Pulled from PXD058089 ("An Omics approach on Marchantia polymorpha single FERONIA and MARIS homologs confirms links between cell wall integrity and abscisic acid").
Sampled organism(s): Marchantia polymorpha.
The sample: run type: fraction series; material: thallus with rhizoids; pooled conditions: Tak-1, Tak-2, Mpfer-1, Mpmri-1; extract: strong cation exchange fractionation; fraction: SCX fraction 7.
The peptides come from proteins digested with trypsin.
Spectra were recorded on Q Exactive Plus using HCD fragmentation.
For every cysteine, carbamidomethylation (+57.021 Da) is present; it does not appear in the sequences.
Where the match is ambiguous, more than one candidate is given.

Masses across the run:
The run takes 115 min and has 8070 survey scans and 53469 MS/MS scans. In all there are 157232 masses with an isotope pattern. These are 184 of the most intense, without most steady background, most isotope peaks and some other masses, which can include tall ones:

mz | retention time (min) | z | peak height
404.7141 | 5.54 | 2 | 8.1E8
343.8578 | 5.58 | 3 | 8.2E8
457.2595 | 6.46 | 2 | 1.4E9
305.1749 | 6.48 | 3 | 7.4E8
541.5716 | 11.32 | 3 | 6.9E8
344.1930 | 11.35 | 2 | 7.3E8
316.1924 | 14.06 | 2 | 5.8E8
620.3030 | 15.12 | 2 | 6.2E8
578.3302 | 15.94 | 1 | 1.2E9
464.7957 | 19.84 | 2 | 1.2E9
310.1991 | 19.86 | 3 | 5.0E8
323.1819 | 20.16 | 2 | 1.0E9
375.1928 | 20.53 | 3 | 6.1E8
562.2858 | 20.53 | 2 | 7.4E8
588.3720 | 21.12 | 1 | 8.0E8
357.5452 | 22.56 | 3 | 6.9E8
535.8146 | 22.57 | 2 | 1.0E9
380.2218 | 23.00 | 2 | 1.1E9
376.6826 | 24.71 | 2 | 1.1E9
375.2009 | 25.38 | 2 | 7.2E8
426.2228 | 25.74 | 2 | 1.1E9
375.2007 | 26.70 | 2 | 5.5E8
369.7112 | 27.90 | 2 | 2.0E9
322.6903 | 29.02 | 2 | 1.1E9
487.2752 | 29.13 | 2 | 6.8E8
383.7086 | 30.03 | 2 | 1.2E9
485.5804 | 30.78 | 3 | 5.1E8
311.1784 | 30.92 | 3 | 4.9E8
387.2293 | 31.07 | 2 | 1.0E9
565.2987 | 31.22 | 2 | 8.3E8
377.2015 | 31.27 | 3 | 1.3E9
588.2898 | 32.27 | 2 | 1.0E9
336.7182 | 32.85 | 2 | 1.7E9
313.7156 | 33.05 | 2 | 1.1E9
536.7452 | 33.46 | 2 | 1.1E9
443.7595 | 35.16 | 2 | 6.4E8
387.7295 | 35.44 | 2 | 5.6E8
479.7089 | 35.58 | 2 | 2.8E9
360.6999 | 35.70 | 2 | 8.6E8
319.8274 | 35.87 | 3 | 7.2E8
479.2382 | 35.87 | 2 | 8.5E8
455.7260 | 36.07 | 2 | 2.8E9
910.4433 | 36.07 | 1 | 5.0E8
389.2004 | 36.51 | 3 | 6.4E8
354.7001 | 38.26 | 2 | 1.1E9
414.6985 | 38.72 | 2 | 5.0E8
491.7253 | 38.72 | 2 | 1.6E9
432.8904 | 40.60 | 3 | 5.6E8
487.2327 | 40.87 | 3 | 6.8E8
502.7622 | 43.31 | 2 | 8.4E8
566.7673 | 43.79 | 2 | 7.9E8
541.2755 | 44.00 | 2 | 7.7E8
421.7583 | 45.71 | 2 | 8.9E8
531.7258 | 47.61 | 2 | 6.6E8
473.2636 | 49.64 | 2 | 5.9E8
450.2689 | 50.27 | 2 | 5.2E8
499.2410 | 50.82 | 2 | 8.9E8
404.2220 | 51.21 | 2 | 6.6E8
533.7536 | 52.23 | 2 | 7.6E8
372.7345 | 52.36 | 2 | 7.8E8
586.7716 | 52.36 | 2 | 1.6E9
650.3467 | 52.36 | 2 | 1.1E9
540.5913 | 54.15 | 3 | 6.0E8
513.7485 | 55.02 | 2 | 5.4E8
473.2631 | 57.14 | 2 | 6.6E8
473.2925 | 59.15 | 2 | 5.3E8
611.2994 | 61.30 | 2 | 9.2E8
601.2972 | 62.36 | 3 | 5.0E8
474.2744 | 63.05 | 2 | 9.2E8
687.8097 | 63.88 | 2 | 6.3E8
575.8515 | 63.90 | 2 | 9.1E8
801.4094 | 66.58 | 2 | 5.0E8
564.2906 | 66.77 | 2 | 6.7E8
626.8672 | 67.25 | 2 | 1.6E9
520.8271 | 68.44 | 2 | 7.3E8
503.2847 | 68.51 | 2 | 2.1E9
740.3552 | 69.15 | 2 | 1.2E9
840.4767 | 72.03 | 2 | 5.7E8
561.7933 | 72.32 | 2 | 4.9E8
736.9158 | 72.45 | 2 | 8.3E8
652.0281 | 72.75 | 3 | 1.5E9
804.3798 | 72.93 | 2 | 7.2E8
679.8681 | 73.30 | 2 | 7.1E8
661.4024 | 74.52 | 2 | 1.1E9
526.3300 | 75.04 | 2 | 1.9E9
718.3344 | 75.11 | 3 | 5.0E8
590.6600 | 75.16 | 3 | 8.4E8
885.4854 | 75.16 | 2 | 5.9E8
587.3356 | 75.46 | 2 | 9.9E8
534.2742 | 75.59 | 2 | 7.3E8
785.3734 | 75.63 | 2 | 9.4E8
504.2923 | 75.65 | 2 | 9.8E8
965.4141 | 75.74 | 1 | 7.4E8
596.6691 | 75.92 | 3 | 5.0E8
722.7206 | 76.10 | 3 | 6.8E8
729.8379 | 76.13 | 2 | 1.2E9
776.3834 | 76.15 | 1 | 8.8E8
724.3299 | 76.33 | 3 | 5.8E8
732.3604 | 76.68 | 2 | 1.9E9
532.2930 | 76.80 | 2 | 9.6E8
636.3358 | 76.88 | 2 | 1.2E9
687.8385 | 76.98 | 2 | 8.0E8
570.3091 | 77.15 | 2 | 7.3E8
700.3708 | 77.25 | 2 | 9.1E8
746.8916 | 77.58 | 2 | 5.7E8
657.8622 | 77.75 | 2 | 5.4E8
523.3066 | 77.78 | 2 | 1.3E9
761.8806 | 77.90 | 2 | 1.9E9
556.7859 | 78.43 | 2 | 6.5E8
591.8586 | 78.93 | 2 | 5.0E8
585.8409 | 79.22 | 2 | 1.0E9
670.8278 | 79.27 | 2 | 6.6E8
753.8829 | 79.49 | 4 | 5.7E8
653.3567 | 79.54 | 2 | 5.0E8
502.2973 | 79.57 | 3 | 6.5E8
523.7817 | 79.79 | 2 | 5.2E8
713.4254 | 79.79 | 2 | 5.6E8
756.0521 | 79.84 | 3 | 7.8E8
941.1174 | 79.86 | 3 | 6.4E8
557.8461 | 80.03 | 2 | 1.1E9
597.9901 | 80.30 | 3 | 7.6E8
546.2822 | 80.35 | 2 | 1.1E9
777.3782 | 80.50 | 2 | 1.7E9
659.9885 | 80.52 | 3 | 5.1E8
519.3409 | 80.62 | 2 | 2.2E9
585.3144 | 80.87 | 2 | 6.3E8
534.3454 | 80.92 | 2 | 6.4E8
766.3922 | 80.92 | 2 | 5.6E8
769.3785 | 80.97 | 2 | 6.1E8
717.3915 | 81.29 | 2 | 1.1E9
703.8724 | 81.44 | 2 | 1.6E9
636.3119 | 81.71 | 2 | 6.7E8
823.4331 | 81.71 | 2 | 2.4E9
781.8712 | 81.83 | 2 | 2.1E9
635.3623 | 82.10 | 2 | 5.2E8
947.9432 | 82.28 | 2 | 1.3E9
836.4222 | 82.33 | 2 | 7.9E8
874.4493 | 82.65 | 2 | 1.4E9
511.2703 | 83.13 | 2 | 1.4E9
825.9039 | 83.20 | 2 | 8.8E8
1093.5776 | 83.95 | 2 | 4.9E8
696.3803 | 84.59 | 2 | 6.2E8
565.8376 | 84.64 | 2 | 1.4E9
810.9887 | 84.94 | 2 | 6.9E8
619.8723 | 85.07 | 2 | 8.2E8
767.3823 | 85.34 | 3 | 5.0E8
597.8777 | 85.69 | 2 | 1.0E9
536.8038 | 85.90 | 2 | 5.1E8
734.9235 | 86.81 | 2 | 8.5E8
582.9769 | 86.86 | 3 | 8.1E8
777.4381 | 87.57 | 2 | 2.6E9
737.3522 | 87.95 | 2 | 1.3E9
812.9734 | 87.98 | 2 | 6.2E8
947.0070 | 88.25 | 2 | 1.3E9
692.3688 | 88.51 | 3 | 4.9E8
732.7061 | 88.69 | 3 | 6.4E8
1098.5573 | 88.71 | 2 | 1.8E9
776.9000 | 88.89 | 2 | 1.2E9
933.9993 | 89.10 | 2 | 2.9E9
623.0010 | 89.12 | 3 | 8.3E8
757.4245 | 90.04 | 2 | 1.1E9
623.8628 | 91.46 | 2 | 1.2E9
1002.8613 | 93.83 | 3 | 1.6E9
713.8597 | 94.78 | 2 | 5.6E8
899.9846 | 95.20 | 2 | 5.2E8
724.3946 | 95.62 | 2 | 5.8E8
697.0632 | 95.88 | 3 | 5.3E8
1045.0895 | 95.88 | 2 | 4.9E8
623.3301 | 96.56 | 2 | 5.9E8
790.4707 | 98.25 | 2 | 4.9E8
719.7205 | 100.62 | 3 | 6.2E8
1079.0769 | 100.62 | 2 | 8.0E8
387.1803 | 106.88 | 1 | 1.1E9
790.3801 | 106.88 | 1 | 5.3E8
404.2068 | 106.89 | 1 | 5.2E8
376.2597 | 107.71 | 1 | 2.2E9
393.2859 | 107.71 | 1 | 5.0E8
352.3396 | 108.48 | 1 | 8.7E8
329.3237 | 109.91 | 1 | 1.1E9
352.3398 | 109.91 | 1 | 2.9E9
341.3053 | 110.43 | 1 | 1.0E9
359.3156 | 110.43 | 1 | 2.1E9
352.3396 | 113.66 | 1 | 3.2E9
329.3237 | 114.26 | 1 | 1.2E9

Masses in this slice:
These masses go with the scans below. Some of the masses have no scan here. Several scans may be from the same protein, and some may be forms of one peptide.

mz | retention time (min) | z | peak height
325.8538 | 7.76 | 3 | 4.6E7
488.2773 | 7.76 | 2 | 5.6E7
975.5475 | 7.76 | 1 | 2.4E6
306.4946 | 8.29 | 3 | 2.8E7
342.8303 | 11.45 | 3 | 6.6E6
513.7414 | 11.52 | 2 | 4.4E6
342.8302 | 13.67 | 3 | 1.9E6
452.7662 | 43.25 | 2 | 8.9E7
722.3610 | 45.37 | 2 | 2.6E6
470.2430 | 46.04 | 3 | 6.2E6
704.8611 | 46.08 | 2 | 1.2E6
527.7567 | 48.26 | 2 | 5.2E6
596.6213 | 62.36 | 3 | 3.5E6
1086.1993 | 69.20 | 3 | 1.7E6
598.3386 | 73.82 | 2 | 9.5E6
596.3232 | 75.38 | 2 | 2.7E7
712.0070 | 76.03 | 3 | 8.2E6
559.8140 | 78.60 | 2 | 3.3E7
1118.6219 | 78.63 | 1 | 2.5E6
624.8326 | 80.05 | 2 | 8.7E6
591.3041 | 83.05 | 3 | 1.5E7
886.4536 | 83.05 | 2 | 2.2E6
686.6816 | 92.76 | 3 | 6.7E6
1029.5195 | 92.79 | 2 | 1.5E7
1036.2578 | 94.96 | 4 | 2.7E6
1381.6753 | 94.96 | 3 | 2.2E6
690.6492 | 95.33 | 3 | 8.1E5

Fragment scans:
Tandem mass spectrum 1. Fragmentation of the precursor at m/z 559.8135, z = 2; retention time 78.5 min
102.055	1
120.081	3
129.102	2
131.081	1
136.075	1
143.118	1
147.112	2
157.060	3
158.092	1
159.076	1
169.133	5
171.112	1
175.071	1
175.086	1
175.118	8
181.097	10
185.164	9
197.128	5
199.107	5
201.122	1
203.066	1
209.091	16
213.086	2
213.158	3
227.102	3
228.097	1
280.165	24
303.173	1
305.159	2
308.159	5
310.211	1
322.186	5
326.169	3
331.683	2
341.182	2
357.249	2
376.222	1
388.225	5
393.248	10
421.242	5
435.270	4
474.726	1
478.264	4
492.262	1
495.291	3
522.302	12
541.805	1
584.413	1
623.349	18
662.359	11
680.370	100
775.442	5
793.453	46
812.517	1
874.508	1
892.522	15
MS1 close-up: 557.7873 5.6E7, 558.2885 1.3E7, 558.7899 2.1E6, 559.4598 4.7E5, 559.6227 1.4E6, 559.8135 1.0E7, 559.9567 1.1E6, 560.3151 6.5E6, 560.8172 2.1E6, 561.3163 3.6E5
What it could be:
#1 EPVLGTSLFR (prob. 99%)
Protein: Tyrosinase copper-binding domain-containing protein (Mp_5g18380, A0AAF6BJQ2)
Fragment matches:
- a1, 102.06
- imm(F), 120.08
- GT-CO internal, 131.08
- LG-CO internal, 143.12
- y1-NH3, 158.09
- GT internal, 159.08
- PV-CO internal, 169.13
- LG internal, 171.11
- y1, 175.12
- VL-CO internal, 185.16
- PV internal, 197.13
- a2, 199.11
- SL internal, 201.12
- b2-H2O, 209.09
- VL internal, 213.16
- b2, 227.10
- y5-H2O++, 303.17
- y2-NH3, 305.16
- b3-H2O, 308.16
- PVL internal, 310.21
- y2, 322.19
- b3, 326.17
- y6-H2O++, 331.68
- y7-H2O++, 388.23
- b4-H2O, 421.24
- y3, 435.27
- b5-H2O, 478.26
- y9++, 495.29
- y4, 522.30
- y5, 623.35
- y6-H2O, 662.36
- y6, 680.37
- y7-H2O, 775.44
- y7, 793.45
- y8-H2O, 874.51
- y8, 892.52

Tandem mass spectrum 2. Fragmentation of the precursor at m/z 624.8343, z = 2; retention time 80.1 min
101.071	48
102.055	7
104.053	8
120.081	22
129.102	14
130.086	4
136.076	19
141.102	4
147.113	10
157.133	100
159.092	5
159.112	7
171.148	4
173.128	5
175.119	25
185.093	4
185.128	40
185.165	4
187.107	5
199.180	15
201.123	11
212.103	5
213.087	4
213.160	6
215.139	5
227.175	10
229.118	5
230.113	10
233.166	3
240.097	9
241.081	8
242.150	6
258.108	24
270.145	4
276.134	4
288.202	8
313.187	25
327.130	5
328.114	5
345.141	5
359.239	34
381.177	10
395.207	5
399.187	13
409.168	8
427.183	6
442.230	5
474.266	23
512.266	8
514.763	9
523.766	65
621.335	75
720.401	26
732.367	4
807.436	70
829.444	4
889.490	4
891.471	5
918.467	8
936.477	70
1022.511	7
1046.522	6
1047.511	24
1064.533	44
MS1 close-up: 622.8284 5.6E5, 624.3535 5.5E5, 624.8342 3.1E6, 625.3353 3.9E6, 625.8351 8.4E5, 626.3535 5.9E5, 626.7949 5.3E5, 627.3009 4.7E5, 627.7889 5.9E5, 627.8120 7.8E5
What it could be:
#1 AIQESVFDALR (prob. 99%)
Protein: Transcriptional corepressor SEUSS (AXG93_1333s1110, A0A176WPC4)
Fragment matches:
- imm(Q), 101.07
- imm(E), 102.06
- imm(F), 120.08
- a2, 157.13
- SV-CO internal, 159.11
- y1, 175.12
- b2, 185.13
- SV internal, 187.11
- QE-CO internal, 230.11
- QE-H2O internal, 240.10
- IQ internal, 242.15
- QE internal, 258.11
- y2, 288.20
- b3, 313.19
- QES-H2O internal, 327.13
- QES internal, 345.14
- y3, 359.24
- b4, 442.23
- y4, 474.27
- y9-H2O++, 523.77
- y5, 621.34
- y6, 720.40
- y7, 807.44
- y8-H2O, 918.47
- y8, 936.48
- y9-H2O, 1046.52
- y9-NH3, 1047.51
- y9, 1064.53

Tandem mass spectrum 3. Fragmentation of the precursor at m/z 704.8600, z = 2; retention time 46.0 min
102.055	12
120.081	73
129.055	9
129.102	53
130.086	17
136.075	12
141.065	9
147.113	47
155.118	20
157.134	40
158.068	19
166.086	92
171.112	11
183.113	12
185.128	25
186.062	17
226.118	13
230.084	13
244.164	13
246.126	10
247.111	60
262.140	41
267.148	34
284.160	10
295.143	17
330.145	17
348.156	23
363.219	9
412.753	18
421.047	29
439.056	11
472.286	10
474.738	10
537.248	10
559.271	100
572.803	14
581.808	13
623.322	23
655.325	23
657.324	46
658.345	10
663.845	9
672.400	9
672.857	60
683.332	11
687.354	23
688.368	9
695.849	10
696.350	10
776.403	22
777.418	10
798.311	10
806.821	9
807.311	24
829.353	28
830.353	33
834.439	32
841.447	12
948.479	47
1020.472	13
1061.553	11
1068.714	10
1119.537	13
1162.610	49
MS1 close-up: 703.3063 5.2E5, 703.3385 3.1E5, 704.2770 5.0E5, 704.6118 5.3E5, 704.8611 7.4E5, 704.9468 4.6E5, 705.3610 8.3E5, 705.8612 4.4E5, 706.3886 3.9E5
What it could be:
#1 VM(+15.99)TLNFKPAEDK (prob. 99%)
Protein: Tyrosinase copper-binding domain-containing protein (Mp_5g18380, A0AAF6BJQ2)
Fragment matches:
- imm(E), 102.06
- imm(F), 120.08
- y1-H2O, 129.10
- y1-NH3, 130.09
- y1, 147.11
- b2-CH4SO, 183.11
- b2, 247.11
- y2, 262.14
- b3-CH4SO, 284.16
- b3-H2O, 330.15
- b3, 348.16
- y8++, 474.74
- y5, 559.27
- y10-H2O++, 572.80
- y10++, 581.81
- y11-CH4SO++, 623.32
- y11++, 655.33
- prec-CH4SO++, 672.86
- prec-H2O++, 695.85
- prec-NH3++, 696.35
- y7, 834.44
- y8, 948.48
- y9, 1061.55
- y10, 1162.61

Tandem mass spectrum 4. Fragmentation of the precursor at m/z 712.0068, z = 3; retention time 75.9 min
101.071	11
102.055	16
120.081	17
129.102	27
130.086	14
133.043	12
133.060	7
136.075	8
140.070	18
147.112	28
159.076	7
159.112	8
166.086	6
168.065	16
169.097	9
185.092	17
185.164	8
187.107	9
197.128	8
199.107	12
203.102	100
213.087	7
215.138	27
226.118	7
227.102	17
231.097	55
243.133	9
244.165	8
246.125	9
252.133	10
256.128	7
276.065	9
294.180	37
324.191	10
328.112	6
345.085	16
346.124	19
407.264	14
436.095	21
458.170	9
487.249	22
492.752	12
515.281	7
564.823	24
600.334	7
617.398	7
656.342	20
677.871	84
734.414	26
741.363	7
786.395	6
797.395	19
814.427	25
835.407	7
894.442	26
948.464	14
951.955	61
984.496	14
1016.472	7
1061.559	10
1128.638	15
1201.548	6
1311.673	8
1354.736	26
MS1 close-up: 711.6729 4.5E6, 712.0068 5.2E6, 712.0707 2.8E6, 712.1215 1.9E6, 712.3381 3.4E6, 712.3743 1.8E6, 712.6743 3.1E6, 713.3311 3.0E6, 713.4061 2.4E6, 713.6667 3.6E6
What it could be:
#1 TEDCCLPEPEREPILFK as its M+1 isotope (prob. 99%)
Protein: Tyrosinase copper-binding domain-containing protein (Mp_5g18380, A0AAF6BJQ2)
Fragment matches:
- imm(E), 102.06
- imm(F), 120.08
- y1-H2O, 129.10
- y1-NH3, 130.09
- imm(C(cam)), 133.04
- y1, 147.11
- PE-CO internal, 199.11
- a2, 203.10
- b2-H2O, 213.09
- PE internal, 227.10
- b2, 231.10
- DC internal, 276.07
- y2, 294.18
- b3-H2O, 328.11
- b3, 346.12
- y3, 407.26
- DCC internal, 436.10
- y9++, 564.82
- y5, 617.40
- y11++, 677.87
- y12++, 734.41
- y13++, 814.43
- y14++, 894.44
- y15++, 951.96
- y16++, 1016.47
- y9, 1128.64
- y11, 1354.74

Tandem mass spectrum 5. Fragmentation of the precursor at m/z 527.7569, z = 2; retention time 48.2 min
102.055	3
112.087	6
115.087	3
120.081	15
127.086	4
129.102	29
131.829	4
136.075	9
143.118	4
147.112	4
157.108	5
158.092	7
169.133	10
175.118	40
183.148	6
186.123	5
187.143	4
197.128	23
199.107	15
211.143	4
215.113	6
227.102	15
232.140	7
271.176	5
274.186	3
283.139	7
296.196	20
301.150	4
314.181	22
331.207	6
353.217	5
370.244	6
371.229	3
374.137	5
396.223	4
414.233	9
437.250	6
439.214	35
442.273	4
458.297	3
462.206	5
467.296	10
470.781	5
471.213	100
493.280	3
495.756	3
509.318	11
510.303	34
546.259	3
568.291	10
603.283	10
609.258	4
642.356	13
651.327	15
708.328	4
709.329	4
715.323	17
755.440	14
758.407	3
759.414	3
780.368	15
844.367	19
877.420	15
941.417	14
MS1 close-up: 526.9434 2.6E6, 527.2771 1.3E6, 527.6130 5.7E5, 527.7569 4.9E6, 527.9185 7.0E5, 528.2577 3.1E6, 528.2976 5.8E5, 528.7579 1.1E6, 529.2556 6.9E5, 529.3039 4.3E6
What it could be:
#1 IPEM(+15.99)MYVR (prob. 95%)
Protein: Tyrosinase copper-binding domain-containing protein (Mp_5g18380, A0AAF6BJQ2)
Fragment matches:
- imm(E), 102.06
- imm(R-NH3), 112.09
- imm(Y), 136.08
- y1-H2O, 157.11
- y1-NH3, 158.09
- y1, 175.12
- a2, 183.15
- b2, 211.14
- y2, 274.19
- PEM(+15.99) internal, 374.14
- y3, 437.25
- y7-CH4SO++, 439.21
- y7-H2O++, 462.21
- y7++, 471.21
- prec-CH4SO++, 495.76
- y4, 568.29
- y5-CH4SO, 651.33
- y5, 715.32
- y6-CH4SO, 780.37
- y6, 844.37
- y7-CH4SO, 877.42
- y7, 941.42

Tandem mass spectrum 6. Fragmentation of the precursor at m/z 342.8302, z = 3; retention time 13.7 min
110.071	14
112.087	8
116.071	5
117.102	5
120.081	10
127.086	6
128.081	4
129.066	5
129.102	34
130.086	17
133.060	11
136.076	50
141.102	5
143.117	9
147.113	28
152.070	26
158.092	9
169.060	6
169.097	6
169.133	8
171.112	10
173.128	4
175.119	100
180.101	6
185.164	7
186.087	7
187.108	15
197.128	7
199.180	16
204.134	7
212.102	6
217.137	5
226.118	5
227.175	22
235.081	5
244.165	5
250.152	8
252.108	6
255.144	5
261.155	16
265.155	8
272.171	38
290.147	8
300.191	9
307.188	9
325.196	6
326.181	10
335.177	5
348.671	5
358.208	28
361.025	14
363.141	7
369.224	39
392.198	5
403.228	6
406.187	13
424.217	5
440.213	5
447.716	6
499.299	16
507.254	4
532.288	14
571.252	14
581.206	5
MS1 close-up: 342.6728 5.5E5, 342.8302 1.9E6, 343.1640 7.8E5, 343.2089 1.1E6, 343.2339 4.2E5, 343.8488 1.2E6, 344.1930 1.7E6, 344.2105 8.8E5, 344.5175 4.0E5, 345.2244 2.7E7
What it could be:
#1 DQNHYPPR (prob. 99%)
Protein: Tyrosinase copper-binding domain-containing protein (Mp_5g18380, A0AAF6BJQ2)
Fragment matches:
- imm(H), 110.07
- imm(R-NH3), 112.09
- imm(Y), 136.08
- y1-NH3, 158.09
- y1, 175.12
- y2-NH3, 255.14
- y2, 272.17
- y5++, 335.18
- y3, 369.22
- y6++, 392.20
- y7-NH3++, 447.72
- y4, 532.29

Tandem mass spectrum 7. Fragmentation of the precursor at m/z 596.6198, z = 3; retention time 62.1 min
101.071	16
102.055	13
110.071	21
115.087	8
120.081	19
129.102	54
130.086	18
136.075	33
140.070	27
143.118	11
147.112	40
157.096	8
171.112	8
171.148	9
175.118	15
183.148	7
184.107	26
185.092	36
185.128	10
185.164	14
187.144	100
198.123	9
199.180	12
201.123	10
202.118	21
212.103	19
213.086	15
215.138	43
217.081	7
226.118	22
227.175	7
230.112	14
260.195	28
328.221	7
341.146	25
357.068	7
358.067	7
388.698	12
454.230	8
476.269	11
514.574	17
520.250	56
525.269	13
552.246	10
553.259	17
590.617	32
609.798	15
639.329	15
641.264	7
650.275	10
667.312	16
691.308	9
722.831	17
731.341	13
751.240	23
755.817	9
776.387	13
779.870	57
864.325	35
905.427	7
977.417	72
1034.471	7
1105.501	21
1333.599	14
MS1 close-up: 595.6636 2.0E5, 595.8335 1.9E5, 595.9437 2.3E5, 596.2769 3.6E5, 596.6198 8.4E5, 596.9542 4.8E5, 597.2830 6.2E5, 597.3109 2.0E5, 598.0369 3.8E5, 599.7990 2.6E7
What it could be: no peptide assigned

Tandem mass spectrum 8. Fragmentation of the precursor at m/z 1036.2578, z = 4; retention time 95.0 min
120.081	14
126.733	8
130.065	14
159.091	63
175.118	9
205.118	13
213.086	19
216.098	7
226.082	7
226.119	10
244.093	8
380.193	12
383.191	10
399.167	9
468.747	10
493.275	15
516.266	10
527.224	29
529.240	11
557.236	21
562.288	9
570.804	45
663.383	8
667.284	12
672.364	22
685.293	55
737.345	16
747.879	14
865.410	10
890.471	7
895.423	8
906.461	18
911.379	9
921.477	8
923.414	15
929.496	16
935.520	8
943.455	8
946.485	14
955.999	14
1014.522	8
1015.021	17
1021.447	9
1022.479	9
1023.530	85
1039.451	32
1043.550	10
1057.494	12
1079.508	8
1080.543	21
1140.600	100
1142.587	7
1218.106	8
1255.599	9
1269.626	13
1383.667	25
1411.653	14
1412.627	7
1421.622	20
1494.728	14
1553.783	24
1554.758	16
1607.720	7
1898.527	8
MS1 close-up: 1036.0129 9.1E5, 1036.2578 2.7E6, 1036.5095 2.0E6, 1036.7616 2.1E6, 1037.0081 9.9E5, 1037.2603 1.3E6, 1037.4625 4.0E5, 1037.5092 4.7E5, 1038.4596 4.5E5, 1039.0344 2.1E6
What it could be:
#1 ASPDWQPEGAPVGEWVGFANPGPQIGINEPNGTVRPDVSV as its M+1 isotope (prob. 90%)
Protein: Cyanobacterial aminoacyl-tRNA synthetase CAAD domain-containing protein (AXG93_2752s2140, A0A176VTX5)
Fragment matches:
- imm(F), 120.08
- imm(W), 159.09
- y2, 205.12
- PD internal, 213.09
- NE-CO internal, 216.10
- NE-H2O internal, 226.08
- QP internal, 226.12
- NE internal, 244.09
- PGPQ internal, 380.19
- PVGE internal, 383.19
- PDW internal, 399.17
- PGPQI internal, 493.28
- y5, 516.27
- PDWQ internal, 527.22
- a5, 529.24
- b5, 557.24
- y11-NH3++, 562.29
- y11++, 570.80
- b6-H2O, 667.28
- y6, 672.36
- b6, 685.29
- b8, 911.38
- y9, 929.50
- y18++, 946.49
- y20-H2O++, 1014.52
- y20-NH3++, 1015.02
- b10-H2O, 1021.45
- y20++, 1023.53
- b10, 1039.45
- y10, 1043.55
- y21++, 1080.54
- y11, 1140.60
- y24++, 1218.11
- y12, 1269.63
- y13, 1383.67
- b14, 1421.62
- y29-NH3++, 1494.73
- y15, 1553.78
- b15, 1607.72

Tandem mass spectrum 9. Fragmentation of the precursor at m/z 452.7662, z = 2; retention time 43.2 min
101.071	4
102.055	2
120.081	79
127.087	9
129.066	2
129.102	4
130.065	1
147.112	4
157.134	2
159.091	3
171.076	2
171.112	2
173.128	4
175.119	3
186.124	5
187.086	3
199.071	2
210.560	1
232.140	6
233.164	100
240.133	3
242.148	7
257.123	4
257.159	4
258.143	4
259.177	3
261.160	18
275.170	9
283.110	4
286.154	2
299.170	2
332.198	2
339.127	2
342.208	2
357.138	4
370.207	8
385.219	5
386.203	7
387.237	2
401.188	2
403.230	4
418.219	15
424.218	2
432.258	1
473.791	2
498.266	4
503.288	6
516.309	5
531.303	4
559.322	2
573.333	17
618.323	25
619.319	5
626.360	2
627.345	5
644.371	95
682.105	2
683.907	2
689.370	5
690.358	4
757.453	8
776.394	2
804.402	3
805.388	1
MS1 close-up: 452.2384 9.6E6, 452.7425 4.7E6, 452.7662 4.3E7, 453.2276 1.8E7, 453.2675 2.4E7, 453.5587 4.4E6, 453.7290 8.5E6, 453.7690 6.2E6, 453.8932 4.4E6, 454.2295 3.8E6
What it could be:
#1 FIAGLQQK (prob. 99%)
Protein: Proteasome subunit alpha type (AXG93_4542s1180, A0A176W0K4)
Fragment matches:
- imm(Q), 101.07
- imm(F), 120.08
- AG internal, 129.07
- y1-H2O, 129.10
- y1, 147.11
- GL internal, 171.11
- a2, 233.16
- LQ internal, 242.15
- QQ internal, 257.12
- y2-H2O, 257.16
- y2-NH3, 258.14
- b2, 261.16
- y2, 275.17
- GLQ internal, 299.17
- b3, 332.20
- LQQ internal, 370.21
- y3-H2O, 385.22
- y3-NH3, 386.20
- y3, 403.23
- y4, 516.31
- y5, 573.33
- y6-NH3, 627.35
- y6, 644.37
- y7, 757.45

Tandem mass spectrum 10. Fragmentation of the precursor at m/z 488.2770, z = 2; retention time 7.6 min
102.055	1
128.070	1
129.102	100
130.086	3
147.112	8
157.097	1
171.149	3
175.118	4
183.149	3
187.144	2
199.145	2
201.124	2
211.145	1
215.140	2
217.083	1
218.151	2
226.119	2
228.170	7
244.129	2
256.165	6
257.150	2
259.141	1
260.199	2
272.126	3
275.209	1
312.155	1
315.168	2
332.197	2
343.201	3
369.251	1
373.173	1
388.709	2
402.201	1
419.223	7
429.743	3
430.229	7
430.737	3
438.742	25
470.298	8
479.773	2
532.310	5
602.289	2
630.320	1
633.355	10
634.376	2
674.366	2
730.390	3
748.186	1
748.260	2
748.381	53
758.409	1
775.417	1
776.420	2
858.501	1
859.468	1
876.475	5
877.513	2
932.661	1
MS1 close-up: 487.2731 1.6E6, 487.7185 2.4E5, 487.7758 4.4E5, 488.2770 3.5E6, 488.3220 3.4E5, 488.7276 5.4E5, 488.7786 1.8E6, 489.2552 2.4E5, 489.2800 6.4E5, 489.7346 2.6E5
What it could be:
#1 VKDTLSNAK (prob. 99%)
Protein: Tyrosinase copper-binding domain-containing protein (Mp_5g18380, A0AAF6BJQ2)
Fragment matches:
- y1-H2O, 129.10
- y1-NH3, 130.09
- y1, 147.11
- TL-CO internal, 187.14
- y2-NH3, 201.12
- b2-NH3, 211.15
- TL internal, 215.14
- DT internal, 217.08
- y2, 218.15
- b2, 228.17
- KD internal, 244.13
- y3-NH3, 315.17
- y3, 332.20
- b3, 343.20
- y4-NH3, 402.20
- y4, 419.22
- y8-H2O++, 429.74
- y8-NH3++, 430.23
- y8++, 438.74
- y5, 532.31
- y6, 633.36
- y7, 748.38
- b7, 758.41
- y8, 876.48

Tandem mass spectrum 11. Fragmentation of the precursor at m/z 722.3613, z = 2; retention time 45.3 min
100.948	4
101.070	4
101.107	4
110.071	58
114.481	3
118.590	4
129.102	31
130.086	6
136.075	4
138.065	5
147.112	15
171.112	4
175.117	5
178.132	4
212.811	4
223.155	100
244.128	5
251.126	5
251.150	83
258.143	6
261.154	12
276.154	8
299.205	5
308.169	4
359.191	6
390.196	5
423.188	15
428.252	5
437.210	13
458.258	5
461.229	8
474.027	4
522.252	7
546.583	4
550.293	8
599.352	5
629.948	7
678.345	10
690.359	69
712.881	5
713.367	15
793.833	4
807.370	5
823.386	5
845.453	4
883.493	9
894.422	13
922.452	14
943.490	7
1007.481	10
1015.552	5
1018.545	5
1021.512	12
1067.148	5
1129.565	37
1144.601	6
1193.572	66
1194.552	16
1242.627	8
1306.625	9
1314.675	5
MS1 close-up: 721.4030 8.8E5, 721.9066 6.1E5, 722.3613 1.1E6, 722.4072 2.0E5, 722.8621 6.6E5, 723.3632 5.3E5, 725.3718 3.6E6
What it could be:
#1 HIGELSEGVVM(+15.99)EK (prob. 99%)
Protein: Tyrosinase copper-binding domain-containing protein (Mp_5g18380, A0AAF6BJQ2)
Fragment matches:
- imm(K), 101.11
- imm(H), 110.07
- y1-H2O, 129.10
- y1-NH3, 130.09
- y1, 147.11
- IG internal, 171.11
- a2, 223.16
- b2, 251.15
- y2-H2O, 258.14
- y2, 276.15
- b3, 308.17
- y3-CH4SO, 359.19
- y3, 423.19
- b4, 437.21
- y4-CH4SO, 458.26
- y4, 522.25
- b5, 550.29
- y6, 678.35
- prec-CH4SO++, 690.36
- b8, 823.39
- y8, 894.42
- b9, 922.45
- b10, 1021.51
- y11-CH4SO, 1129.57
- y11, 1193.57

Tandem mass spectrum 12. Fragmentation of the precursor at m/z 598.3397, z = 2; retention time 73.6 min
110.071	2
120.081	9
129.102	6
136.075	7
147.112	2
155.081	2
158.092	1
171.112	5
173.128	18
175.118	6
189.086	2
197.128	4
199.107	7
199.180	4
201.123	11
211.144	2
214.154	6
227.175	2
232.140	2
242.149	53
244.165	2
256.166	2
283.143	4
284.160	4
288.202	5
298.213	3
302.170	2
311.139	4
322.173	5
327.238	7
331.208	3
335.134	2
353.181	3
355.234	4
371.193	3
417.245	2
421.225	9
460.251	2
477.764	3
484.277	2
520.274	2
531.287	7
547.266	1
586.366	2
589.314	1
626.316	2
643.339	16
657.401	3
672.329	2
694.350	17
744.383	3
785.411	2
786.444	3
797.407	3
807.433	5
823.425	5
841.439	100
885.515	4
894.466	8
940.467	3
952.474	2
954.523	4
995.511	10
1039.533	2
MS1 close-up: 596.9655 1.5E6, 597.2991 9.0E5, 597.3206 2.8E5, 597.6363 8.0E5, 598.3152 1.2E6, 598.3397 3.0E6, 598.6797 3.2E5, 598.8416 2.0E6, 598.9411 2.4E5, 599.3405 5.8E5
What it could be:
#1 AGIIPTPEEIR (prob. 99%)
Protein: Tyrosinase copper-binding domain-containing protein (Mp_5g18380, A0AAF6BJQ2)
Fragment matches:
- y1-NH3, 158.09
- GI internal, 171.11
- y1, 175.12
- PT internal, 199.11
- II-CO internal, 199.18
- IP internal, 211.14
- a3, 214.15
- II internal, 227.18
- b3, 242.15
- y2, 288.20
- y5++, 322.17
- a4, 327.24
- b4, 355.23
- y3, 417.25
- y7++, 421.23
- y8++, 477.76
- y5-NH3, 626.32
- y5, 643.34
- y6, 744.38
- y7-H2O, 823.43
- y7, 841.44
- y8, 954.52

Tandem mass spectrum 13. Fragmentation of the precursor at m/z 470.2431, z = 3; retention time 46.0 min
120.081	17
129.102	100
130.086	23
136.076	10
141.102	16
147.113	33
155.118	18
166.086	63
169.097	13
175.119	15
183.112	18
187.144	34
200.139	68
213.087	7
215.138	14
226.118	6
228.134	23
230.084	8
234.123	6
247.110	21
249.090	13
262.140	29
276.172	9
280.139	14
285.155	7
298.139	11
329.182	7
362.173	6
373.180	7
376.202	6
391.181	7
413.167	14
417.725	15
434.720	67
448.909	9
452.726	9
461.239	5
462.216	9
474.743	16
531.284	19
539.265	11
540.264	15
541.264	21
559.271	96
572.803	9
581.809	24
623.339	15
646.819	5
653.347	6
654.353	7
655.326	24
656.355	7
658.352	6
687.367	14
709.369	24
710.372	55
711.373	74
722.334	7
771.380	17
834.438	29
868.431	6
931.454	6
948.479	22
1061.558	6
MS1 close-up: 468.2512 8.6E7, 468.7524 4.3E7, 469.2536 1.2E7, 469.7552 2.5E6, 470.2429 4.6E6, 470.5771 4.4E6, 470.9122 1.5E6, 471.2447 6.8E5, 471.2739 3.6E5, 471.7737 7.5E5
The same neutral mass as scan 3, in a different charge state and at about the same time. The peaks in common include scan 3's y2, y5, y7, y8, y8++, y9, y10++ and y11++.
What it could be:
#1 VM(+15.99)TLNFKPAEDK (prob. 99%)
Protein: Tyrosinase copper-binding domain-containing protein (Mp_5g18380, A0AAF6BJQ2)
Fragment matches:
- imm(F), 120.08
- y1-H2O, 129.10
- y1-NH3, 130.09
- y1, 147.11
- b2-CH4SO, 183.11
- b2, 247.11
- y2, 262.14
- y5++, 280.14
- PAE internal, 298.14
- TLN internal, 329.18
- M(+15.99)TL internal, 362.17
- y3, 391.18
- PAED internal, 413.17
- y7++, 417.73
- prec-CH4SO+++, 448.91
- b4, 461.24
- y4, 462.22
- y8++, 474.74
- y9++, 531.28
- y5-H2O, 541.26
- y5, 559.27
- y10-H2O++, 572.80
- y10++, 581.81
- y11-NH3++, 646.82
- y11++, 655.33
- b6-CH4SO, 658.35
- y6, 687.37
- y7, 834.44
- y8-NH3, 931.45
- y8, 948.48
- y9, 1061.56

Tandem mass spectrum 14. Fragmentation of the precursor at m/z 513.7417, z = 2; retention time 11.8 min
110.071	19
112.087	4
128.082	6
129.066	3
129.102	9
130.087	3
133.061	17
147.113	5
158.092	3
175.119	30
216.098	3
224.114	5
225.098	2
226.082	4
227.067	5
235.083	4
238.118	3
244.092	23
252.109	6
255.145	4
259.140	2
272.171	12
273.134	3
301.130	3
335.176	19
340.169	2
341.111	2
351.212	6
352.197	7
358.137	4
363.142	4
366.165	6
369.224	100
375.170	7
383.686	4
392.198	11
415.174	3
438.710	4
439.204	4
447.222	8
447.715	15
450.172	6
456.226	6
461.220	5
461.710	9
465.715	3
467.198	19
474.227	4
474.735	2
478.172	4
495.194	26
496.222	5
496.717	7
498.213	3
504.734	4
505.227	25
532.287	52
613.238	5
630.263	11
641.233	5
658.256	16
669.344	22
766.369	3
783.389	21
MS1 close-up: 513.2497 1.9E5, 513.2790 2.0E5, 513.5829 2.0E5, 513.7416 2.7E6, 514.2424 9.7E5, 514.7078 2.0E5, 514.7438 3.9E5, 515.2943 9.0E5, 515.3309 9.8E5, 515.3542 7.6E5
The same neutral mass as scan 6, at another charge, but 2 min earlier. The peaks in common include scan 6's y1, y2, y3, y4, y5++ and y6++.
What it could be:
#1 DQNHYPPR (prob. 99%)
Protein: Tyrosinase copper-binding domain-containing protein (Mp_5g18380, A0AAF6BJQ2)
Fragment matches:
- imm(H), 110.07
- imm(R-NH3), 112.09
- y1-NH3, 158.09
- y1, 175.12
- a2, 216.10
- NH-CO internal, 224.11
- b2-H2O, 226.08
- b2-NH3, 227.07
- b2, 244.09
- NH internal, 252.11
- y2-NH3, 255.15
- y2, 272.17
- HY-CO internal, 273.13
- HY internal, 301.13
- y5++, 335.18
- b3-NH3, 341.11
- y3-H2O, 351.21
- y3-NH3, 352.20
- b3, 358.14
- y3, 369.22
- y6-NH3++, 383.69
- y6++, 392.20
- NHY internal, 415.17
- y7-NH3++, 447.72
- y7++, 456.23
- a4, 467.20
- b4-NH3, 478.17
- b4, 495.19
- prec-H2O++, 504.73
- prec-NH3++, 505.23
- y4, 532.29
- a5, 630.26
- b5-NH3, 641.23
- b5, 658.26
- y5, 669.34
- y6-NH3, 766.37
- y6, 783.39

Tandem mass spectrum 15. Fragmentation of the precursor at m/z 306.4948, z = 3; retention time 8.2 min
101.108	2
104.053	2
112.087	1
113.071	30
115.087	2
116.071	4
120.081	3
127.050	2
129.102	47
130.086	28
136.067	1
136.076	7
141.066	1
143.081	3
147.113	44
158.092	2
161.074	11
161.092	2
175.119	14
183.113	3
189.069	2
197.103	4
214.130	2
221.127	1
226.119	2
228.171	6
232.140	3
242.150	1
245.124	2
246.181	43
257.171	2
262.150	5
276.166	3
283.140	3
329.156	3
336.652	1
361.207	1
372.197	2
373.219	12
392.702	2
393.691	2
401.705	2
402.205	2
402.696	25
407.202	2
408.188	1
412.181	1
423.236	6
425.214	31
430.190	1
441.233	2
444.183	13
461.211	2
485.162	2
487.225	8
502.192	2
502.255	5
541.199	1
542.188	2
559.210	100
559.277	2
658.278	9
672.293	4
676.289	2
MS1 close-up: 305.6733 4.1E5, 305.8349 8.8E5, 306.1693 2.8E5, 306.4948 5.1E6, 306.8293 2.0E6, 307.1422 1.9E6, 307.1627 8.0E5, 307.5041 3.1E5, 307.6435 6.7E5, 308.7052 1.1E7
What it could be:
#1 LGRDDDVK (prob. 70%)
#2 another sequence or form (prob. 30%)
Protein: Cyanobacterial aminoacyl-tRNA synthetase CAAD domain-containing protein (AXG93_2752s2140, A0A176VTX5), if the peptide is right
Fragment matches:
- imm(K), 101.11
- imm(R-NH3), 112.09
- y1-H2O, 129.10
- y1-NH3, 130.09
- y1, 147.11
- y2-H2O, 228.17
- y2, 246.18
- GRD internal, 329.16
- b6++, 336.65
- y3, 361.21
- y7-H2O++, 393.69
- y7++, 402.70
- b4-NH3, 425.21
- GRDD internal, 444.18
- RDDD internal, 502.19
- b6, 672.29

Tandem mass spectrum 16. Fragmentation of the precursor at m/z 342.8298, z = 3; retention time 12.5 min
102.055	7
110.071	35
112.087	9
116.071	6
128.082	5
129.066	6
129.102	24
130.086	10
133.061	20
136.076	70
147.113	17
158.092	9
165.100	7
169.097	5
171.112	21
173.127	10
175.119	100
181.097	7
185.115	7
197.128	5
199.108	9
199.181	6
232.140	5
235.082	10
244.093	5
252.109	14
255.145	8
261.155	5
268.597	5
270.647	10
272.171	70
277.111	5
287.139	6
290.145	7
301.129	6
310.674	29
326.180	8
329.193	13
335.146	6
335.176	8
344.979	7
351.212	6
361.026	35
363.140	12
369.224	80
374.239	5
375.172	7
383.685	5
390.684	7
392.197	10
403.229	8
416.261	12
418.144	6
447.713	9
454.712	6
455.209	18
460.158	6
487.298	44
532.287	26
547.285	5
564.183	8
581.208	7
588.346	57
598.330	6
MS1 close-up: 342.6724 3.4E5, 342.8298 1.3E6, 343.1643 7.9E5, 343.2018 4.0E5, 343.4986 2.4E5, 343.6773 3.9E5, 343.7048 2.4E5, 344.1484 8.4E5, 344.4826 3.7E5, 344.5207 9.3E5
The same precursor as scan 6. Recurring here: scan 6's y1, y2, y3, y4, y5++ and y6++.
What it could be:
#1 DQNHYPPR (prob. 99%)
Protein: Tyrosinase copper-binding domain-containing protein (Mp_5g18380, A0AAF6BJQ2)
Fragment matches:
- imm(H), 110.07
- imm(R-NH3), 112.09
- imm(Y), 136.08
- y1-NH3, 158.09
- y1, 175.12
- y3++, 185.12
- b2, 244.09
- NH internal, 252.11
- y2-NH3, 255.15
- y2, 272.17
- HY internal, 301.13
- y5++, 335.18
- y3-H2O, 351.21
- y3, 369.22
- y6-NH3++, 383.69
- y6++, 392.20
- y7-NH3++, 447.71
- y4, 532.29

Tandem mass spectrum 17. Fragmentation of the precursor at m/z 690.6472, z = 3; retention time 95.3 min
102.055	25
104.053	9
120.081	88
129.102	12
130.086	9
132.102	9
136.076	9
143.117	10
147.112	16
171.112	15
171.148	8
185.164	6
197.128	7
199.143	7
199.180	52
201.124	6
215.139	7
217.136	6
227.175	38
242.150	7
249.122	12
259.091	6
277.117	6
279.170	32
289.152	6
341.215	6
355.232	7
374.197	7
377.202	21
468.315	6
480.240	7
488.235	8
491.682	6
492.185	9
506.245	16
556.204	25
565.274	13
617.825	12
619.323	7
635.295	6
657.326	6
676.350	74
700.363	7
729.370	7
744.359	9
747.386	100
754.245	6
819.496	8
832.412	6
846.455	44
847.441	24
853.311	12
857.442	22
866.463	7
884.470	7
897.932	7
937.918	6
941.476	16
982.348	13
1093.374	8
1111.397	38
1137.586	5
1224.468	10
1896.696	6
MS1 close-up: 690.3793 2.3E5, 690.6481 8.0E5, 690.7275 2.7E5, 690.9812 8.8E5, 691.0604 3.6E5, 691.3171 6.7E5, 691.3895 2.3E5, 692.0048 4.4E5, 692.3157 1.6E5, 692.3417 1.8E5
What it could be:
#1 LLEESEVEEIVAGIETEK with an iron(III) ion in place of three protons (+52.911 Da); the site is not settled (prob. 90%)
Protein: Proteasome subunit alpha type (AXG93_4542s1180, A0A176W0K4)
Fragment matches:
- imm(E), 102.06
- y1-H2O, 129.10
- y1-NH3, 130.09
- VA-CO internal, 143.12
- y1, 147.11
- VA internal, 171.11
- a2, 199.18
- b2, 227.18
- AGI internal, 242.15
- EE internal, 259.09
- IVAG internal, 341.22
- y7++, 374.20
- y3, 377.20
- y4-H2O, 488.24
- y4, 506.25
- y5, 619.32
- y6, 676.35
- y7-H2O, 729.37
- y7, 747.39
- b6, 754.25
- y8, 846.46
- b7, 853.31
- b8, 982.35
- b9, 1111.40

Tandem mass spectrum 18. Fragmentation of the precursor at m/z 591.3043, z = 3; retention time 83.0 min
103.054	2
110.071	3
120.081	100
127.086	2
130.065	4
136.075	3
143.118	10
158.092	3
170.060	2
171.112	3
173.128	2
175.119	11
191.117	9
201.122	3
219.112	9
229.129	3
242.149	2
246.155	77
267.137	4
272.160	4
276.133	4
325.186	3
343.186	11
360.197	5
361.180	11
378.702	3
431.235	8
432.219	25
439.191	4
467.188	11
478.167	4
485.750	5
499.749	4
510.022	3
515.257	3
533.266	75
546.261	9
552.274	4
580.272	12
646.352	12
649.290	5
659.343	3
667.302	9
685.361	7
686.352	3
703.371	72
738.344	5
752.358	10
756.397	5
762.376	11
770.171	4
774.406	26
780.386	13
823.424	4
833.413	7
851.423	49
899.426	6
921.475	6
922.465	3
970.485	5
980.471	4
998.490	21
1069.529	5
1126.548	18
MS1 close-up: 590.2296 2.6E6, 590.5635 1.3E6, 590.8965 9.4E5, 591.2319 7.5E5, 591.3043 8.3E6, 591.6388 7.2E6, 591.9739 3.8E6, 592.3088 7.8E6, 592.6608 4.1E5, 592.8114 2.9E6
What it could be:
#1 VDDHISLAFAGLTADAR (prob. 99%)
Protein: Proteasome subunit alpha type (AXG93_4542s1180, A0A176W0K4)
Fragment matches:
- imm(H), 110.07
- imm(F), 120.08
- GL-CO internal, 143.12
- y1-NH3, 158.09
- GL internal, 171.11
- IS-CO internal, 173.13
- y1, 175.12
- AF-CO internal, 191.12
- IS internal, 201.12
- AF internal, 219.11
- y2-NH3, 229.13
- AGL internal, 242.15
- y2, 246.16
- y5++, 267.14
- SLA internal, 272.16
- FAG internal, 276.13
- y7-H2O++, 343.19
- y3, 361.18
- y8-H2O++, 378.70
- y4, 432.22
- a4, 439.19
- b4, 467.19
- b9++, 499.75
- y5-H2O, 515.26
- y5, 533.27
- a5, 552.27
- b5, 580.27
- y6, 646.35
- b6-H2O, 649.29
- b6, 667.30
- y7-H2O, 685.36
- y7, 703.37
- y8-H2O, 756.40
- b7-H2O, 762.38
- y8, 774.41
- b7, 780.39
- a8, 823.42
- b8-H2O, 833.41
- b8, 851.42
- y9, 921.48
- b9, 998.49
- b10, 1069.53
- b11, 1126.55

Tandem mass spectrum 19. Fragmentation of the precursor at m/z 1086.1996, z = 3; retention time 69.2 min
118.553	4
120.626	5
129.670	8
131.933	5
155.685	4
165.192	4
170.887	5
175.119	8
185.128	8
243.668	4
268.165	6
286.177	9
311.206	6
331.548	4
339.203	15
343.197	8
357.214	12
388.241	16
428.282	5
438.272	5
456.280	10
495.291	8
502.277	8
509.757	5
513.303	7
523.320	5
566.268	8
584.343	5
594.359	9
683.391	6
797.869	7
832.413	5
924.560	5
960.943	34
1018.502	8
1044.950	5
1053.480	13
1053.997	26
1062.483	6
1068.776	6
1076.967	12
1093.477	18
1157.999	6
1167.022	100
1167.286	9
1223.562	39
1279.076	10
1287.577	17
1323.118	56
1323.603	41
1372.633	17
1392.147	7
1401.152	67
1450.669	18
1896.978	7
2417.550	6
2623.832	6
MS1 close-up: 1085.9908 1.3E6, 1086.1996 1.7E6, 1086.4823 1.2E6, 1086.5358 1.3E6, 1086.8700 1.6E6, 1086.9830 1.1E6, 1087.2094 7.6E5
What it could be:
#1 LATAVGVAQLPAEDGNGVGTSASGDAAQGSTDGRR (prob. 90%)
Protein: Cyanobacterial aminoacyl-tRNA synthetase CAAD domain-containing protein (AXG93_2752s2140, A0A176VTX5)
Fragment matches:
- y1, 175.12
- b2, 185.13
- b3-H2O, 268.17
- b3, 286.18
- b4-H2O, 339.20
- ATAV internal, 343.20
- b4, 357.21
- y3, 388.24
- b5-H2O, 438.27
- b5, 456.28
- b6-H2O, 495.29
- y10++, 509.76
- b6, 513.30
- b7-H2O, 594.36
- b10, 924.56
- y21++, 960.94
- y10, 1018.50
- y25-H2O++, 1158.00
- y25++, 1167.02
- y26++, 1223.56
- y27-NH3++, 1279.08
- y27++, 1287.58
- y28++, 1323.12
- y29++, 1372.63
- y30-H2O++, 1392.15
- y30++, 1401.15
- y31++, 1450.67

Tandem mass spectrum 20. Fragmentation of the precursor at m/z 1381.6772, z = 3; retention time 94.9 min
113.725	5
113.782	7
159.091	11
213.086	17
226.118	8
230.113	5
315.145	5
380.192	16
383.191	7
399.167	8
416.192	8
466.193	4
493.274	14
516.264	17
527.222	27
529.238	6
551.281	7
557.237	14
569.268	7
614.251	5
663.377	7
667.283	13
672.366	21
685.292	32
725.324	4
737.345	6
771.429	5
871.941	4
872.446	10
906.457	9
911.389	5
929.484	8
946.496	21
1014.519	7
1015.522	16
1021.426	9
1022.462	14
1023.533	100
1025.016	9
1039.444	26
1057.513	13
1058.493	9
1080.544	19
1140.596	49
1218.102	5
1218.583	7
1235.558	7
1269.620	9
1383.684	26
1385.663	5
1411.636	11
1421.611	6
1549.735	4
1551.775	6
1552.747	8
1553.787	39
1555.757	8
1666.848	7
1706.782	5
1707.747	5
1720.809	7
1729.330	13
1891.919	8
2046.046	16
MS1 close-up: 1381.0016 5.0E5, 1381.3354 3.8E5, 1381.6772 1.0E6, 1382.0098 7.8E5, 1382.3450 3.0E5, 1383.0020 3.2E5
What it could be:
#1 ASPDWQPEGAPVGEWVGFANPGPQIGINEPNGTVRPDVSV as its M+2 isotope (prob. 90%)
Protein: Cyanobacterial aminoacyl-tRNA synthetase CAAD domain-containing protein (AXG93_2752s2140, A0A176VTX5)
Fragment matches:
- imm(W), 159.09
- PD internal, 213.09
- QP internal, 226.12
- WQ internal, 315.15
- PGPQ internal, 380.19
- PVGE internal, 383.19
- PDW internal, 399.17
- PGPQI internal, 493.27
- y5, 516.26
- PDWQ internal, 527.22
- a5, 529.24
- PEGAPV internal, 551.28
- b5, 557.24
- PVGEW internal, 569.27
- b6-H2O, 667.28
- y6, 672.37
- b6, 685.29
- y7, 771.43
- b8, 911.39
- y18++, 946.50
- y20-H2O++, 1014.52
- b10-H2O, 1021.43
- y20++, 1023.53
- b10, 1039.44
- y21++, 1080.54
- y11, 1140.60
- y24++, 1218.10
- b12, 1235.56
- y12, 1269.62
- y13, 1383.68
- b14, 1421.61
- y30++, 1551.78
- y15, 1553.79
- y16, 1666.85
- b16, 1706.78
- y20, 2046.05

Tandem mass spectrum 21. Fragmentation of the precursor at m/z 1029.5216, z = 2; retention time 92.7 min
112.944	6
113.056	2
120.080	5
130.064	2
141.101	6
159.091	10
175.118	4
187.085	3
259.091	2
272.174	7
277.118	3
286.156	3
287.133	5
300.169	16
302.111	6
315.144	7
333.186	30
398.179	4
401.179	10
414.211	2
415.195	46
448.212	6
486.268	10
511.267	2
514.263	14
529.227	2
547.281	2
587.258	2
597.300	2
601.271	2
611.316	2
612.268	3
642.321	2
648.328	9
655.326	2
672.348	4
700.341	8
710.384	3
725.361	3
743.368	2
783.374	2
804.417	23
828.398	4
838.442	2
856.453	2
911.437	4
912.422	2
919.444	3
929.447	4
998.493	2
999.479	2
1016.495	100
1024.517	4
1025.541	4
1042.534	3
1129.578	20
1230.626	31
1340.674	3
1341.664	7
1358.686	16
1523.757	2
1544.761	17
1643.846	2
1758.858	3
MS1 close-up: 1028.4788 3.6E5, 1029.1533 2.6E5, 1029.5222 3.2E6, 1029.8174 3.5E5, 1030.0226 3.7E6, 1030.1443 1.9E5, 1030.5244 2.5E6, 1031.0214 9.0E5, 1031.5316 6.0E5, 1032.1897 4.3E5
What it could be:
#1 LWDVWQTLPDGVTVDGTR (prob. 99%)
Protein: Tyrosinase copper-binding domain-containing protein (Mp_5g18380, A0AAF6BJQ2)
Fragment matches:
- imm(W), 159.09
- y1, 175.12
- a2, 272.17
- VW internal, 286.16
- b2, 300.17
- WD internal, 302.11
- WQ internal, 315.14
- y3, 333.19
- WDV internal, 401.18
- VWQ internal, 414.21
- b3, 415.20
- y4, 448.21
- a4, 486.27
- b4, 514.26
- y5, 547.28
- WDVW internal, 587.26
- y6, 648.33
- a5, 672.35
- b5, 700.34
- y8, 804.42
- b6, 828.40
- b7-H2O, 911.44
- b7-NH3, 912.42
- y9, 919.44
- b7, 929.45
- y10-H2O, 998.49
- y10, 1016.50
- b8-H2O, 1024.52
- b8, 1042.53
- y11, 1129.58
- y12, 1230.63
- y13-H2O, 1340.67
- y13-NH3, 1341.66
- y13, 1358.69
- y14, 1544.76
- y16, 1758.86

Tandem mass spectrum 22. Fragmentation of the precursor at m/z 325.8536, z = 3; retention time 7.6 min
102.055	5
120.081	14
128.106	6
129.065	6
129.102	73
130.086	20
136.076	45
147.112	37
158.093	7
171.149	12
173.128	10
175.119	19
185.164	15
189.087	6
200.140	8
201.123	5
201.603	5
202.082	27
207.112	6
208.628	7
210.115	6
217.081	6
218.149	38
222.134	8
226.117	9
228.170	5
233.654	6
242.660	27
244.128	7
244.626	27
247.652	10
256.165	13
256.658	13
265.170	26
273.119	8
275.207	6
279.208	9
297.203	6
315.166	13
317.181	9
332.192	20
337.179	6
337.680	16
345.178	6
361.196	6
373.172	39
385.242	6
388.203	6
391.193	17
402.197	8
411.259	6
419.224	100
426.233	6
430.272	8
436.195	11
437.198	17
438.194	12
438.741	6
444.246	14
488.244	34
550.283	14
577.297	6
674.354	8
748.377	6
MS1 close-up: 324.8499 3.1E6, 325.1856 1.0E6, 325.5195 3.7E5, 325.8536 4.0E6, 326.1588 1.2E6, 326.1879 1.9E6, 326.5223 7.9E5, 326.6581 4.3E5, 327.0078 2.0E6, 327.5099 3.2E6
The same neutral mass as scan 10, at another charge and at about the same time. The peaks in common include that scan's b2, y1, y2, y3, y4, y7 and y8++.
What it could be:
#1 VKDTLSNAK (prob. 99%)
Protein: Tyrosinase copper-binding domain-containing protein (Mp_5g18380, A0AAF6BJQ2)
Fragment matches:
- y1-H2O, 129.10
- y1-NH3, 130.09
- y1, 147.11
- y2-H2O, 200.14
- y2-NH3, 201.12
- y4-NH3++, 201.60
- y4++, 210.12
- y2, 218.15
- b2, 228.17
- SNA internal, 273.12
- y3-NH3, 315.17
- y6++, 317.18
- y3, 332.19
- KDT internal, 345.18
- y4-NH3, 402.20
- y4, 419.22
- b4-H2O, 426.23
- y8++, 438.74
- b4, 444.25
- y7, 748.38

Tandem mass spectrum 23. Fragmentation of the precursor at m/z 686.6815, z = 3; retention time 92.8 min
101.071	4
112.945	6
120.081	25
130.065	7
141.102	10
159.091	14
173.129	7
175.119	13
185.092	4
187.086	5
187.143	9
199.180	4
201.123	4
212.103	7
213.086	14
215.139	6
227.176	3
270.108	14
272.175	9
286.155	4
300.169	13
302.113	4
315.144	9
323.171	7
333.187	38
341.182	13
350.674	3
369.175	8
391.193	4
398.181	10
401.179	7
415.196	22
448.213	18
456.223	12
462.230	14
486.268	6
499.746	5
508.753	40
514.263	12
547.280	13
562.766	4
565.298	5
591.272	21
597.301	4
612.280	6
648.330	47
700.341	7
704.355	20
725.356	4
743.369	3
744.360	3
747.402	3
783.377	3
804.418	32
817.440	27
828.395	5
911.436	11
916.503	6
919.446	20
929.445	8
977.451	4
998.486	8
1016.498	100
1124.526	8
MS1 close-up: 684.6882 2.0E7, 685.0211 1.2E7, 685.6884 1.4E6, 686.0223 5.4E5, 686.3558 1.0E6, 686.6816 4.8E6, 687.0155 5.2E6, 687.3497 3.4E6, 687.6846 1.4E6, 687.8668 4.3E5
The same neutral mass as scan 21, at another charge and at about the same time. Recurring here: that scan's y1, y3, y4, y5, y6, y8, y9 and y10.
What it could be:
#1 LWDVWQTLPDGVTVDGTR (prob. 99%)
Protein: Tyrosinase copper-binding domain-containing protein (Mp_5g18380, A0AAF6BJQ2)
Fragment matches:
- imm(Q), 101.07
- imm(W), 159.09
- VT-CO internal, 173.13
- y1, 175.12
- PD-CO internal, 185.09
- TL-CO internal, 187.14
- VT internal, 201.12
- PD internal, 213.09
- TL internal, 215.14
- PDG internal, 270.11
- a2, 272.18
- VW internal, 286.16
- b2, 300.17
- WD internal, 302.11
- WQ internal, 315.14
- y3, 333.19
- PDGV internal, 369.18
- WDV internal, 401.18
- b3, 415.20
- y4, 448.21
- a4, 486.27
- y10-H2O++, 499.75
- y10++, 508.75
- b4, 514.26
- y5, 547.28
- y11++, 565.30
- y6, 648.33
- b5, 700.34
- y7, 747.40
- y8, 804.42
- b6, 828.40
- b7-H2O, 911.44
- y9, 919.45
- b7, 929.45
- y10-H2O, 998.49
- y10, 1016.50

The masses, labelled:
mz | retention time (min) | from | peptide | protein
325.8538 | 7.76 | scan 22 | VKDTLSNAK | Tyrosinase copper-binding domain-containing protein (A0AAF6BJQ2)
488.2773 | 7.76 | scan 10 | VKDTLSNAK | Tyrosinase copper-binding domain-containing protein (A0AAF6BJQ2)
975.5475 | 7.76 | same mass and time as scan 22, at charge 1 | VKDTLSNAK | Tyrosinase copper-binding domain-containing protein (A0AAF6BJQ2)
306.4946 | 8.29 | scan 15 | LGRDDDVK (uncertain) | Cyanobacterial aminoacyl-tRNA synthetase CAAD domain-containing protein (A0A176VTX5), if the peptide is right
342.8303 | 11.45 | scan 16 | DQNHYPPR | Tyrosinase copper-binding domain-containing protein (A0AAF6BJQ2)
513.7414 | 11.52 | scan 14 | DQNHYPPR | Tyrosinase copper-binding domain-containing protein (A0AAF6BJQ2)
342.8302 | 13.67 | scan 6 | DQNHYPPR | Tyrosinase copper-binding domain-containing protein (A0AAF6BJQ2)
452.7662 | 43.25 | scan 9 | FIAGLQQK | Proteasome subunit alpha type (A0A176W0K4)
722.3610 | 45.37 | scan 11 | HIGELSEGVVM(+15.99)EK | Tyrosinase copper-binding domain-containing protein (A0AAF6BJQ2)
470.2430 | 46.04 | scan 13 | VM(+15.99)TLNFKPAEDK | Tyrosinase copper-binding domain-containing protein (A0AAF6BJQ2)
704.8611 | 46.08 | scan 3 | VM(+15.99)TLNFKPAEDK | Tyrosinase copper-binding domain-containing protein (A0AAF6BJQ2)
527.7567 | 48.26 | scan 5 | IPEM(+15.99)MYVR | Tyrosinase copper-binding domain-containing protein (A0AAF6BJQ2)
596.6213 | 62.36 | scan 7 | not assigned | -
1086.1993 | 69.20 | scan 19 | LATAVGVAQLPAEDGNGVGTSASGDAAQGSTDGRR | Cyanobacterial aminoacyl-tRNA synthetase CAAD domain-containing protein (A0A176VTX5)
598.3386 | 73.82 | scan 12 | AGIIPTPEEIR | Tyrosinase copper-binding domain-containing protein (A0AAF6BJQ2)
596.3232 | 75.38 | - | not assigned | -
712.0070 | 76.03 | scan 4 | TEDCCLPEPEREPILFK as its M+1 isotope | Tyrosinase copper-binding domain-containing protein (A0AAF6BJQ2)
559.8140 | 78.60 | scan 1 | EPVLGTSLFR | Tyrosinase copper-binding domain-containing protein (A0AAF6BJQ2)
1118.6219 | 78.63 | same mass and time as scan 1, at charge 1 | EPVLGTSLFR | Tyrosinase copper-binding domain-containing protein (A0AAF6BJQ2)
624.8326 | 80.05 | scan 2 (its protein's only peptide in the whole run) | AIQESVFDALR | Transcriptional corepressor SEUSS (A0A176WPC4) (rests on one peptide)
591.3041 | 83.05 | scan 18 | VDDHISLAFAGLTADAR | Proteasome subunit alpha type (A0A176W0K4)
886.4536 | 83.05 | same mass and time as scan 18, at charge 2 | VDDHISLAFAGLTADAR | Proteasome subunit alpha type (A0A176W0K4)
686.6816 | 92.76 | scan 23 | LWDVWQTLPDGVTVDGTR | Tyrosinase copper-binding domain-containing protein (A0AAF6BJQ2)
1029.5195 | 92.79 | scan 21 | LWDVWQTLPDGVTVDGTR | Tyrosinase copper-binding domain-containing protein (A0AAF6BJQ2)
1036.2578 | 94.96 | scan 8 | ASPDWQPEGAPVGEWVGFANPGPQIGINEPNGTVRPDVSV as its M+1 isotope | Cyanobacterial aminoacyl-tRNA synthetase CAAD domain-containing protein (A0A176VTX5)
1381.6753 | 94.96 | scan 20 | ASPDWQPEGAPVGEWVGFANPGPQIGINEPNGTVRPDVSV as its M+2 isotope | Cyanobacterial aminoacyl-tRNA synthetase CAAD domain-containing protein (A0A176VTX5)
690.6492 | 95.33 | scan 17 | LLEESEVEEIVAGIETEK with an iron(III) ion in place of three protons (+52.911 Da); the site is not settled | Proteasome subunit alpha type (A0A176W0K4)

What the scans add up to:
- Scans 1, 3, 4, 5, 6, 10, 11, 12, 13, 14, 16, 21, 22 and 23: 9 peptides of Tyrosinase copper-binding domain-containing protein (Mp_5g18380, A0AAF6BJQ2). These scans cover residues 48-57, 69-85, 234-264, 357-374, 403-411, 487-499 and 502-509 of its 611 residues.
- Scans 8, 19 and 20: 2 peptides of Cyanobacterial aminoacyl-tRNA synthetase CAAD domain-containing protein (AXG93_2752s2140, A0A176VTX5). These scans cover residues 218-252 and 261-300 of its 300 residues. Scan 15 may belong here too.
- Scans 9, 17 and 18: 3 peptides of Proteasome subunit alpha type (AXG93_4542s1180, A0A176W0K4). These scans cover residues 77-93, 122-129 and 229-246 of its 259 residues.